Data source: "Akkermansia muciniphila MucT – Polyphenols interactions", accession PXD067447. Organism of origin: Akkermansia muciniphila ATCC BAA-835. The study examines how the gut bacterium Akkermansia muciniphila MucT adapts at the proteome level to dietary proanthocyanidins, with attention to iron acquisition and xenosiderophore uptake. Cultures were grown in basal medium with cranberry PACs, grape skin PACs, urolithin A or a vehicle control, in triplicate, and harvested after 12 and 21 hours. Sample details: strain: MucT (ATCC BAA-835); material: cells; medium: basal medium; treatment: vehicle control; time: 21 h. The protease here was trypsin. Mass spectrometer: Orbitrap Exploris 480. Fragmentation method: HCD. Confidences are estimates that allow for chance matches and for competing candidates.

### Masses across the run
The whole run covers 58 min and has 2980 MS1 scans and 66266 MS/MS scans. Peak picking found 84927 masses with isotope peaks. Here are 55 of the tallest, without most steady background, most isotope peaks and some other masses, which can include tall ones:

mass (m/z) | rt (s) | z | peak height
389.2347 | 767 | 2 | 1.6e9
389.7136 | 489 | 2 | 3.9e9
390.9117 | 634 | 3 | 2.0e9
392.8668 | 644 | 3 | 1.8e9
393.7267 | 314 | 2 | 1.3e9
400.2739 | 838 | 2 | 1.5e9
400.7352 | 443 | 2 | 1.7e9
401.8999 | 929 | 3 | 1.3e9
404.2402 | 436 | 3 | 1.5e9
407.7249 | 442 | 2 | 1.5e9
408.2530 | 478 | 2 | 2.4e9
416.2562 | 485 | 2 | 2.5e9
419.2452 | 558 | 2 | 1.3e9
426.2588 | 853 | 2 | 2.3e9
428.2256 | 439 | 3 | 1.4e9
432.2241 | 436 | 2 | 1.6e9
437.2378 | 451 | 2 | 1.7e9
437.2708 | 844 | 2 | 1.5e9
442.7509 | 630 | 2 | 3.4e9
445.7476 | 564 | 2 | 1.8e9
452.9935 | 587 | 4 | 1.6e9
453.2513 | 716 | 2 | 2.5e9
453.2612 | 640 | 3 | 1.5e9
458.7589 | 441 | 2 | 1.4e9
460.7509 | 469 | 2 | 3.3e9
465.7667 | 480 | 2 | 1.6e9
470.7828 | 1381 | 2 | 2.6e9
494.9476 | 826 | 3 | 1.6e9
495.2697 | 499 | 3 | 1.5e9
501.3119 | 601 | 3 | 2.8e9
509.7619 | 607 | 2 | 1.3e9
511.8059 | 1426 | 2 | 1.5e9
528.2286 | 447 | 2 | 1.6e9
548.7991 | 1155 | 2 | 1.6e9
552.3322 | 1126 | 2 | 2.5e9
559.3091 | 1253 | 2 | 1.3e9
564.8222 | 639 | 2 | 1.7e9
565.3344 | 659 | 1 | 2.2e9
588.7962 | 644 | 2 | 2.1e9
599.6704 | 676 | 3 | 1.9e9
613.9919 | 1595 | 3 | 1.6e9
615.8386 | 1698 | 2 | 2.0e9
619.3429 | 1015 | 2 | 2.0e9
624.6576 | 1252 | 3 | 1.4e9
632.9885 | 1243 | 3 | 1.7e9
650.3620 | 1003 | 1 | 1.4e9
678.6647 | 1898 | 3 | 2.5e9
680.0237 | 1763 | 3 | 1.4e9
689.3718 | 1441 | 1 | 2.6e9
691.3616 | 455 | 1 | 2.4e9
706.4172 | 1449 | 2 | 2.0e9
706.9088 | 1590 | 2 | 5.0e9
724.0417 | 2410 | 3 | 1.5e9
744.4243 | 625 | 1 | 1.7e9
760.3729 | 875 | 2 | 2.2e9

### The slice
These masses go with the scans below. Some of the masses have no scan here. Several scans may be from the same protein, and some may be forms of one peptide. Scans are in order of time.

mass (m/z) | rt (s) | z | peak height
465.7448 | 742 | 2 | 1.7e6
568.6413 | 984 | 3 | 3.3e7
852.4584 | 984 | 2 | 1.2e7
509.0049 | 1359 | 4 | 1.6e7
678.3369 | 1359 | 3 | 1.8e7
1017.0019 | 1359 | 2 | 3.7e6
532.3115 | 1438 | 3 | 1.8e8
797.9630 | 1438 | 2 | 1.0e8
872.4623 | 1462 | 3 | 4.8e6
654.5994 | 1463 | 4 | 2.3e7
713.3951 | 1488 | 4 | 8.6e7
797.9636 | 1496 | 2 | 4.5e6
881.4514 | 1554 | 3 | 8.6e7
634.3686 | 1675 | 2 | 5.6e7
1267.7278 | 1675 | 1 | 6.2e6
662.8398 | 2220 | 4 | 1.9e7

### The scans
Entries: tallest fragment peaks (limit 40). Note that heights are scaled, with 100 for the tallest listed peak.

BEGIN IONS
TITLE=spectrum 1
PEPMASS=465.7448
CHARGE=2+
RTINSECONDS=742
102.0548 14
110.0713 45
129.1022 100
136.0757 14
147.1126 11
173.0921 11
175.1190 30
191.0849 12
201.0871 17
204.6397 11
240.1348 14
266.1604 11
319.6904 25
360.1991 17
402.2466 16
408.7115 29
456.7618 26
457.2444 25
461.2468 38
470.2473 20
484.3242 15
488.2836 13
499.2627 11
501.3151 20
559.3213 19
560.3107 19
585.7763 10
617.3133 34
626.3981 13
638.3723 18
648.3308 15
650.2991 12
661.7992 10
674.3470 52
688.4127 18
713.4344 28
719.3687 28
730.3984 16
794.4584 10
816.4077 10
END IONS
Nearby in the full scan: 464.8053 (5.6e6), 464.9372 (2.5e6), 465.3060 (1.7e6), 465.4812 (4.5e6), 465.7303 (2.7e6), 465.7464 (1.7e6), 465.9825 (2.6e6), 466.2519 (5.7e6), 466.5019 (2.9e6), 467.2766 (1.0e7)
Call: AEIFASHR - 0.99
Peaks accounted for:
| m/z | ion |
|---|---|
| 102.05 | imm(E) |
| 110.07 | imm(H) |
| 173.09 | a2 |
| 175.12 | y1 |
| 201.09 | b2 |
| 470.25 | y4 |
| 617.31 | y5 |
| 730.40 | y6 |

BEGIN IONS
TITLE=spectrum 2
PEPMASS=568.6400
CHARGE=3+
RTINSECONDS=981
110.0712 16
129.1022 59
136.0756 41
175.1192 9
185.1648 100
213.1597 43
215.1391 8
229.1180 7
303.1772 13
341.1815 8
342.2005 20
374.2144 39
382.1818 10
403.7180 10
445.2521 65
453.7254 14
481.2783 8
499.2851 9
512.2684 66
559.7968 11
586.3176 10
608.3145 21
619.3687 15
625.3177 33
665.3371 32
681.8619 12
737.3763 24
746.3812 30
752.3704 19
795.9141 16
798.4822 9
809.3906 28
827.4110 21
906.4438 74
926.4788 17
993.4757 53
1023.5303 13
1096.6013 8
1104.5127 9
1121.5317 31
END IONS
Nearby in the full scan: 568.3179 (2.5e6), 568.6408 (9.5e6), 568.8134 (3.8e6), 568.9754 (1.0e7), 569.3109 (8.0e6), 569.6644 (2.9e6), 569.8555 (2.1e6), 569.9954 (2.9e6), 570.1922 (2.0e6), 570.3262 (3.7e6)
Call: IVEIKQSPGSGYAAAGR - 0.99
Peaks accounted for:
| m/z | ion |
|---|---|
| 136.08 | imm(Y) |
| 175.12 | y1 |
| 185.16 | a2 |
| 213.16 | b2 |
| 229.12 | internal VE |
| 303.18 | y3 |
| 342.20 | b3 |
| 374.21 | y4 |
| 445.25 | y5 |
| 453.73 | y10 2+ |
| 499.29 | internal EIKQ |
| 608.31 | y6 |
| 625.32 | y13 2+ |
| 665.34 | y7 |
| 681.86 | y14 2+ |
| 737.38 | y15-H2O 2+ |
| 746.38 | y15 2+ |
| 752.37 | y8 |
| 795.91 | y16 2+ |
| 809.39 | y9 |
| 906.44 | y10 |
| 993.48 | y11 |
| 1096.60 | b11 |
| 1104.51 | y12-NH3 |
| 1121.53 | y12 |

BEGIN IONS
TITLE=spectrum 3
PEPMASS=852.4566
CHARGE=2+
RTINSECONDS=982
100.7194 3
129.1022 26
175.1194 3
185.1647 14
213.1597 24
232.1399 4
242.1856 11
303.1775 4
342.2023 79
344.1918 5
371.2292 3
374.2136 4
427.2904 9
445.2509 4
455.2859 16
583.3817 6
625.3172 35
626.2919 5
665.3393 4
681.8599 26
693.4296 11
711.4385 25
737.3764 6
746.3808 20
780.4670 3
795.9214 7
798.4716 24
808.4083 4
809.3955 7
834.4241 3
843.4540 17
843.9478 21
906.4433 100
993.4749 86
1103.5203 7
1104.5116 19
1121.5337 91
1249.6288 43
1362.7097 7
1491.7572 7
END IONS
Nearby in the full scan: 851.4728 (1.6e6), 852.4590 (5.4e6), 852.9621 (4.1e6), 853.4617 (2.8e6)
Same neutral mass as scan 2, at another charge and at about the same time. The peaks in common include that scan's y9, y10, y11, y12, y13 2+, y14 2+, y15 2+ and y16 2+.
Call: IVEIKQSPGSGYAAAGR - 0.99
Peaks accounted for:
| m/z | ion |
|---|---|
| 175.12 | y1 |
| 185.16 | a2 |
| 213.16 | b2 |
| 232.14 | y2 |
| 242.19 | internal IK |
| 303.18 | y3 |
| 342.20 | b3 |
| 344.19 | internal KQS |
| 371.23 | internal EIK |
| 374.21 | y4 |
| 427.29 | a4 |
| 445.25 | y5 |
| 455.29 | b4 |
| 583.38 | b5 |
| 625.32 | y13 2+ |
| 665.34 | y7 |
| 681.86 | y14 2+ |
| 693.43 | b6-H2O |
| 711.44 | b6 |
| 737.38 | y15-H2O 2+ |
| 746.38 | y15 2+ |
| 780.47 | b7-H2O |
| 795.92 | y16 2+ |
| 798.47 | b7 |
| 809.40 | y9 |
| 843.45 | prec-H2O 2+ |
| 843.95 | prec-NH3 2+ |
| 906.44 | y10 |
| 993.47 | y11 |
| 1103.52 | y12-H2O |
| 1104.51 | y12-NH3 |
| 1121.53 | y12 |
| 1249.63 | y13 |
| 1362.71 | y14 |
| 1491.76 | y15 |

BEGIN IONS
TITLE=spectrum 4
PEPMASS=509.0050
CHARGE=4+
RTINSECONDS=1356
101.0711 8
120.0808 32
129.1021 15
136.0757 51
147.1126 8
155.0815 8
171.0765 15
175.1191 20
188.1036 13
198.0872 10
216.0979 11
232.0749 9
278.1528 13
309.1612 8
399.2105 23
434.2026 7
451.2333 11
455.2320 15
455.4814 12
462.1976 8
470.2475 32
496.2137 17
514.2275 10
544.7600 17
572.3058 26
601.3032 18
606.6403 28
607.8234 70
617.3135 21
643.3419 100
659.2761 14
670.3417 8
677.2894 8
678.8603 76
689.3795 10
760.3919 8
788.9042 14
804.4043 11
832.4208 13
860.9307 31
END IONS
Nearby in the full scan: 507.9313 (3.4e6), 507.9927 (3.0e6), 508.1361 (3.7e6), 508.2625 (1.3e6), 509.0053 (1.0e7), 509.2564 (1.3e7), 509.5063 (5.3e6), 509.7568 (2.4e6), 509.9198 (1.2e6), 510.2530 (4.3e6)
Relative to scan 1, this peptide measures about 1102.52 Da heavier. Recurring here: that scan's y1, y4 and y5.
Call: QSPGSGYAAAGRAEIFASHR - 0.99
Peaks accounted for:
| m/z | ion |
|---|---|
| 101.07 | a1 |
| 120.08 | imm(F) |
| 136.08 | imm(Y) |
| 155.08 | internal PG |
| 175.12 | y1 |
| 188.10 | a2 |
| 198.09 | b2-H2O |
| 216.10 | b2 |
| 309.16 | y5 2+ |
| 399.21 | y3 |
| 455.23 | y18 4+ |
| 455.48 | y18 4+ 13C |
| 462.20 | internal PGSGY |
| 470.25 | y4 |
| 496.21 | b6-H2O |
| 514.23 | b6 |
| 572.31 | y10 2+ |
| 606.64 | y18 3+ |
| 607.82 | y11 2+ |
| 617.31 | y5 |
| 643.34 | y12 2+ |
| 659.28 | b7-H2O |
| 670.34 | y13-NH3 2+ |
| 677.29 | b7 |
| 678.86 | y13 2+ |
| 760.39 | y14 2+ |
| 788.90 | y15 2+ |
| 832.42 | y16 2+ |
| 860.93 | y17 2+ |

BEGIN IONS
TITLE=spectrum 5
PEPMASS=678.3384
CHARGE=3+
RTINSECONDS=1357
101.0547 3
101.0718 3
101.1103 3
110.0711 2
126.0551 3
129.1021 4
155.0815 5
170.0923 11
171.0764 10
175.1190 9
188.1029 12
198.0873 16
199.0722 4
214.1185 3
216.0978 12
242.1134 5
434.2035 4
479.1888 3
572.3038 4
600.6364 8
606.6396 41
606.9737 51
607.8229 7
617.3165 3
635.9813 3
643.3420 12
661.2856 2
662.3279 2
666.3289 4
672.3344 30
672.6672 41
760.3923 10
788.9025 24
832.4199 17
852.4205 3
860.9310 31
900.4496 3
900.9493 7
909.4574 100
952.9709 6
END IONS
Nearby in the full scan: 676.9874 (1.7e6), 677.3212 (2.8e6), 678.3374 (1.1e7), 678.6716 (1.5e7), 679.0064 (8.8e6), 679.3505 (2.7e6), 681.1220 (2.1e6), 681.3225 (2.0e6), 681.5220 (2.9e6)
Same neutral mass as scan 4, at another charge and at about the same time. The peaks in common include that scan's y10 2+, y11 2+, y12 2+, y14 2+, y15 2+, y16 2+, y17 2+ and y18 3+.
Call: QSPGSGYAAAGRAEIFASHR - 0.99
Peaks accounted for:
| m/z | ion |
|---|---|
| 101.07 | a1 |
| 110.07 | imm(H) |
| 155.08 | internal PG |
| 175.12 | y1 |
| 188.10 | a2 |
| 198.09 | b2-H2O |
| 199.07 | b2-NH3 |
| 214.12 | internal AAA |
| 216.10 | b2 |
| 242.11 | internal SPG |
| 572.30 | y10 2+ |
| 606.64 | y18 3+ |
| 606.97 | y18 3+ 13C |
| 607.82 | y11 2+ |
| 617.32 | y5 |
| 643.34 | y12 2+ |
| 672.33 | prec-H2O 3+ |
| 672.67 | prec-NH3 3+ |
| 760.39 | y14 2+ |
| 788.90 | y15 2+ |
| 832.42 | y16 2+ |
| 860.93 | y17 2+ |
| 900.45 | y18-H2O 2+ |
| 900.95 | y18-NH3 2+ |
| 909.46 | y18 2+ |
| 952.97 | y19 2+ |

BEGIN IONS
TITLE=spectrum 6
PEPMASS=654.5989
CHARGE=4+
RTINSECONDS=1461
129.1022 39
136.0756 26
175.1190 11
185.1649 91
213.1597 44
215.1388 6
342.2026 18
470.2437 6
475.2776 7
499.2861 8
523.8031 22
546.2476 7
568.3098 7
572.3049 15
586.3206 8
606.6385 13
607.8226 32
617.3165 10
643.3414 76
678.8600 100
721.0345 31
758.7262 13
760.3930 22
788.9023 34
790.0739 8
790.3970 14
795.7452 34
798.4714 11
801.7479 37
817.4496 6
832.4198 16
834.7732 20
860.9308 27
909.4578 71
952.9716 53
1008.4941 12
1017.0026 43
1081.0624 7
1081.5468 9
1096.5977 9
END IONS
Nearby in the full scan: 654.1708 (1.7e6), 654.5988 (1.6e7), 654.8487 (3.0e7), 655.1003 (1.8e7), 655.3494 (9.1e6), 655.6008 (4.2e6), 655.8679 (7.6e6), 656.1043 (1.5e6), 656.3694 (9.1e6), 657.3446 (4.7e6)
Compared with scan 5, the neutral mass is about 582.37 Da heavier. Shared peaks include that scan's y12 2+, y14 2+, y15 2+, y16 2+, y17 2+, y18 2+, y18 3+ and y19 2+. Shifted by that mass: scan 5's b2 to 798.47 (b7 here).
Call: IVEIKQSPGSGYAAAGRAEIFASHR - 0.99
Peaks accounted for:
| m/z | ion |
|---|---|
| 136.08 | imm(Y) |
| 175.12 | y1 |
| 185.16 | a2 |
| 213.16 | b2 |
| 342.20 | b3 |
| 470.24 | y4 |
| 499.29 | internal EIKQ |
| 572.30 | y10 2+ |
| 586.32 | b18 3+ |
| 606.64 | y18 3+ |
| 607.82 | y11 2+ |
| 617.32 | y5 |
| 643.34 | y12 2+ |
| 678.86 | y13 2+ |
| 721.03 | y21 3+ |
| 758.73 | y22 3+ |
| 760.39 | y14 2+ |
| 788.90 | y15 2+ |
| 798.47 | b7 |
| 801.75 | y23 3+ |
| 832.42 | y16 2+ |
| 834.77 | y24 3+ |
| 860.93 | y17 2+ |
| 909.46 | y18 2+ |
| 952.97 | y19 2+ |
| 1008.49 | y20-NH3 2+ |
| 1017.00 | y20 2+ |
| 1096.60 | b11 |

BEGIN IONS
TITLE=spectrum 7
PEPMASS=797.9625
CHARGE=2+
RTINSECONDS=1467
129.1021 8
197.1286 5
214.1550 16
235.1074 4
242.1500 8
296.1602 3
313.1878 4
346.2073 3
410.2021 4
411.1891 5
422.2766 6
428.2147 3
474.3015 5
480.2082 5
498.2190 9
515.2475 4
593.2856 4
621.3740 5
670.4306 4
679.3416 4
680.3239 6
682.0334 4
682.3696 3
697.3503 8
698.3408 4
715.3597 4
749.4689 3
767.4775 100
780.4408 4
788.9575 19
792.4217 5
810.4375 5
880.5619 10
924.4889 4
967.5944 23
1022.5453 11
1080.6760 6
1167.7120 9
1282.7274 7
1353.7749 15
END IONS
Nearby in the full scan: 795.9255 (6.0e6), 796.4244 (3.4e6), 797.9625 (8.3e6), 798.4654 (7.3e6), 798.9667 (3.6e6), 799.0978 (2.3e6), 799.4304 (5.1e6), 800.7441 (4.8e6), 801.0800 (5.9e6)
Call: QIADSLSIPPVKAGAK - 0.99
Peaks accounted for:
| m/z | ion |
|---|---|
| 129.10 | y1-H2O |
| 197.13 | internal PV |
| 214.16 | a2 |
| 242.15 | b2 |
| 296.16 | b3-NH3 |
| 313.19 | b3 |
| 346.21 | y4 |
| 410.20 | b4-H2O |
| 411.19 | b4-NH3 |
| 422.28 | internal PPVK |
| 428.21 | b4 |
| 474.30 | y5 |
| 498.22 | b5-NH3 |
| 515.25 | b5 |
| 670.43 | y7 |
| 697.35 | b7-H2O |
| 698.34 | b7-NH3 |
| 715.36 | b7 |
| 767.48 | y8 |
| 788.96 | prec-H2O 2+ |
| 810.44 | b8-H2O |
| 880.56 | y9 |
| 967.59 | y10 |
| 1022.55 | b10 |
| 1080.68 | y11 |
| 1167.71 | y12 |
| 1282.73 | y13 |
| 1353.77 | y14 |

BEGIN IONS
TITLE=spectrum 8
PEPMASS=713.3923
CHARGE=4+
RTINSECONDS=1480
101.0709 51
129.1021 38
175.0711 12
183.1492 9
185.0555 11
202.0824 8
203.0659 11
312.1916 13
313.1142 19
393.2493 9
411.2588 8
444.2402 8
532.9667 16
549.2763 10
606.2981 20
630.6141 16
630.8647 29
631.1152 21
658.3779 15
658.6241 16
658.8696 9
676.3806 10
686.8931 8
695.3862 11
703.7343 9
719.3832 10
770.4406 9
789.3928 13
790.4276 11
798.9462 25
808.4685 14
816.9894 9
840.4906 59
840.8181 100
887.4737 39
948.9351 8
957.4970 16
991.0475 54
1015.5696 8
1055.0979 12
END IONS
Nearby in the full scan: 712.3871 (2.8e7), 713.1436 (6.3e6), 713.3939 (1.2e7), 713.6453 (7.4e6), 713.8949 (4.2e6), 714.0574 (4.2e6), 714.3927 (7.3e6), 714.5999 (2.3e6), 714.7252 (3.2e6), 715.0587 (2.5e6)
Call: DSQPLTVKPSSLPQKLDKPALGPNYR isolated at M+1 - 0.90
Peaks accounted for:
| m/z | ion |
|---|---|
| 101.07 | imm(Q) |
| 175.07 | a2 |
| 185.06 | b2-H2O |
| 203.07 | b2 |
| 312.19 | internal PLT |
| 313.11 | b3-H2O |
| 411.26 | internal PLTV |
| 444.24 | y8 2+ |
| 532.97 | y14 3+ |
| 549.28 | y4 |
| 606.30 | y5 |
| 630.61 | y23 4+ |
| 630.86 | y23 4+ 13C |
| 631.12 | y23 4+ 13C2 |
| 703.73 | y19 3+ |
| 719.38 | y6 |
| 770.44 | y21 3+ |
| 790.43 | y7 |
| 798.95 | y14 2+ |
| 840.49 | y23 3+ |
| 840.82 | y23 3+ 13C |
| 887.47 | y8 |
| 991.05 | y18 2+ |
| 1015.57 | y9 |
| 1055.10 | y19 2+ |

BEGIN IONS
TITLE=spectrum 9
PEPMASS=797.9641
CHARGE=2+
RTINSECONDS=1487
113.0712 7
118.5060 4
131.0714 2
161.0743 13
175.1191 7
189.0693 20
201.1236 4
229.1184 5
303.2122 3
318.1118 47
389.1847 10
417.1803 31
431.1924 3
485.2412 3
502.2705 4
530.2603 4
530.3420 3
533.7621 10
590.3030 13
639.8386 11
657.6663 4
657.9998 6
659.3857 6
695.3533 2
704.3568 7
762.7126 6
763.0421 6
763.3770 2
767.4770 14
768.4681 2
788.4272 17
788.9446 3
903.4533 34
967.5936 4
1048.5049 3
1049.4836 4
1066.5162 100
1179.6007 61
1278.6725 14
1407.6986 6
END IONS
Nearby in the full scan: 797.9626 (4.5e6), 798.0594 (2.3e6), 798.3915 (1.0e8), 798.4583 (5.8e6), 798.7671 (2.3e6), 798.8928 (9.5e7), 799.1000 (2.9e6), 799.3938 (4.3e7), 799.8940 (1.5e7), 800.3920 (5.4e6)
Call: QIADSLSIPPVKAGAK - 0.60; else none of these - 0.40
Peaks accounted for:
| m/z | ion |
|---|---|
| 201.12 | y2-NH3 |
| 767.48 | y8 |
| 788.94 | prec-H2O 2+ |
| 967.59 | y10 |
Further peaks fit a co-eluting peptide: GMEVIYDEENLKR (2+), giving y1 175.12, b2 189.07, y2 303.21, b3 318.11, b4 417.18, b5 530.26, y4 530.34, y5 659.39, y6 788.43, y7 903.45, y8 1066.52, y9 1179.60, y10 1278.67

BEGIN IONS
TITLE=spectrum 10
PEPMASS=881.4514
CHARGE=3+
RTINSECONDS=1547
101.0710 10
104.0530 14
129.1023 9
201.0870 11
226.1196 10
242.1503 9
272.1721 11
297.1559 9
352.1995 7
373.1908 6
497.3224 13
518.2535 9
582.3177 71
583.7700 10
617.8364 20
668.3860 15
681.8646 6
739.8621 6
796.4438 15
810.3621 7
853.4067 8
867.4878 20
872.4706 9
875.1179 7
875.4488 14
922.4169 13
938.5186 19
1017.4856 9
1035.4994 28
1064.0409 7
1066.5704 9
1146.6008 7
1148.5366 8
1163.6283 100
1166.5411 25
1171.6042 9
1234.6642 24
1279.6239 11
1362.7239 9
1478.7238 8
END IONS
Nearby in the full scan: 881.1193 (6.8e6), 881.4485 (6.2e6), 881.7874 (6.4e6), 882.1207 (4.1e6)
Call: EAVSKDYEIMLQAPQAAQGNPKPR isolated at M+1 - 0.90
Peaks accounted for:
| m/z | ion |
|---|---|
| 101.07 | imm(Q) |
| 104.05 | imm(M) |
| 201.09 | b2 |
| 226.12 | internal PQ |
| 242.15 | internal LQ |
| 272.17 | y2 |
| 297.16 | internal QAP |
| 373.19 | internal MLQ |
| 497.32 | y4 |
| 518.25 | b9 2+ |
| 582.32 | y11 2+ |
| 583.77 | b10 2+ |
| 617.84 | y12 2+ |
| 668.39 | y6 |
| 681.86 | y13 2+ |
| 739.86 | b13 2+ |
| 796.44 | y7 |
| 867.49 | y8 |
| 875.12 | prec-H2O 3+ |
| 875.45 | prec-NH3 3+ |
| 922.42 | b8 |
| 938.52 | y9 |
| 1017.49 | b9-H2O |
| 1035.50 | b9 |
| 1064.04 | y19 2+ |
| 1066.57 | y10 |
| 1146.60 | y11-NH3 |
| 1148.54 | b10-H2O |
| 1163.63 | y11 |
| 1166.54 | b10 |
| 1171.60 | y21 2+ |
| 1234.66 | y12 |
| 1279.62 | b11 |
| 1362.72 | y13 |
| 1478.72 | b13 |

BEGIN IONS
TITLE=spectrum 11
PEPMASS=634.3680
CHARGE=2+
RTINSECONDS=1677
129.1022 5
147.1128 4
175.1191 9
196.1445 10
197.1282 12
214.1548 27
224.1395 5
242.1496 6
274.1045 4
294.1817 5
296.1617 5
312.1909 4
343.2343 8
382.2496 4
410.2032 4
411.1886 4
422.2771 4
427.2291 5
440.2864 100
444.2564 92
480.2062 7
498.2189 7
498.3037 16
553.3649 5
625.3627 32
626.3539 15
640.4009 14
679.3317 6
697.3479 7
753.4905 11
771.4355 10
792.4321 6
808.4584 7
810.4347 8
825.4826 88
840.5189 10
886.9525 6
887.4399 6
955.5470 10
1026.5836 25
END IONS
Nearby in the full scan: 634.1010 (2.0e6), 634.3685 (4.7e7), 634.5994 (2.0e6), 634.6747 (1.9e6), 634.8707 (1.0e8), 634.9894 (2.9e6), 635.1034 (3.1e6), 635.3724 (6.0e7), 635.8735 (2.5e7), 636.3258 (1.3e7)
Relative to scan 7, the neutral mass is about 327.19 Da lighter. Recurring here: that scan's b2. Shifted by that mass: that scan's y5 to 147.11 (y1 here), y7 to 343.23 (y3 here), y8 to 440.29 (y4 here), y9 to 553.36 (y5 here), y10 to 640.40 (y6 here).
Call: QIADSLSIPPVK - 0.99
Peaks accounted for:
| m/z | ion |
|---|---|
| 129.10 | y1-H2O |
| 147.11 | y1 |
| 197.13 | internal PV |
| 214.15 | a2 |
| 224.14 | b2-H2O |
| 242.15 | b2 |
| 274.10 | internal ADS |
| 294.18 | internal PPV |
| 296.16 | b3-NH3 |
| 312.19 | y6-NH3 2+ |
| 343.23 | y3 |
| 410.20 | b4-H2O |
| 411.19 | b4-NH3 |
| 422.28 | y4-H2O |
| 440.29 | y4 |
| 498.22 | b5-NH3 |
| 553.36 | y5 |
| 625.36 | prec-H2O 2+ |
| 640.40 | y6 |
| 697.35 | b7-H2O |
| 753.49 | y7 |
| 810.43 | b8-H2O |
| 840.52 | y8 |
| 955.55 | y9 |
| 1026.58 | y10 |
Further peaks fit a co-eluting peptide: RLLDIVDPTAR (2+), giving y1 175.12, y4 444.26, b4 498.30, y7 771.44, b7 825.48

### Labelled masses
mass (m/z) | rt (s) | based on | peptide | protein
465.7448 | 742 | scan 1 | AEIFASHR | Oxaloacetate decarboxylase gamma chain (B2UM97)
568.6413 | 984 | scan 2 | IVEIKQSPGSGYAAAGR | Oxaloacetate decarboxylase gamma chain (B2UM97)
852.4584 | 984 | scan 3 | IVEIKQSPGSGYAAAGR | Oxaloacetate decarboxylase gamma chain (B2UM97)
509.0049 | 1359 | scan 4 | QSPGSGYAAAGRAEIFASHR | Oxaloacetate decarboxylase gamma chain (B2UM97)
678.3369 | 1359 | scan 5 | QSPGSGYAAAGRAEIFASHR | Oxaloacetate decarboxylase gamma chain (B2UM97)
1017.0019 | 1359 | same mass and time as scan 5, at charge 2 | QSPGSGYAAAGRAEIFASHR | Oxaloacetate decarboxylase gamma chain (B2UM97)
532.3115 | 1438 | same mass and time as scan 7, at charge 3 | QIADSLSIPPVKAGAK | Amuc_2136
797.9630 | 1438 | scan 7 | QIADSLSIPPVKAGAK | Amuc_2136
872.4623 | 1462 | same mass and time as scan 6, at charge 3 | IVEIKQSPGSGYAAAGRAEIFASHR | Oxaloacetate decarboxylase gamma chain (B2UM97)
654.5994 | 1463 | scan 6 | IVEIKQSPGSGYAAAGRAEIFASHR | Oxaloacetate decarboxylase gamma chain (B2UM97)
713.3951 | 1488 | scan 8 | DSQPLTVKPSSLPQKLDKPALGPNYR isolated at M+1 | Amuc_2136
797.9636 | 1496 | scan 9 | QIADSLSIPPVKAGAK (uncertain) | Amuc_2136, if the peptide is right
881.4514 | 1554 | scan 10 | EAVSKDYEIMLQAPQAAQGNPKPR isolated at M+1 | Amuc_2136
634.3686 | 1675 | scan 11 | QIADSLSIPPVK | Amuc_2136
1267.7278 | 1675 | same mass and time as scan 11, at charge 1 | QIADSLSIPPVK | Amuc_2136
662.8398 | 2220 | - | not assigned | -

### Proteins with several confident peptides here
- Scans 1, 2, 3, 4, 5 and 6: 4 peptides of Oxaloacetate decarboxylase gamma chain (Amuc_0202, B2UM97). These scans cover residues 121-145 of its 150 residues.
- Scans 7, 8, 10 and 11: 4 peptides of Beta-hexosaminidase Amuc_2136 (Amuc_2136, B2UPR7). These scans cover residues 24-39, 89-112 and 601-626 of its 756 residues. Scan 9 may belong here too.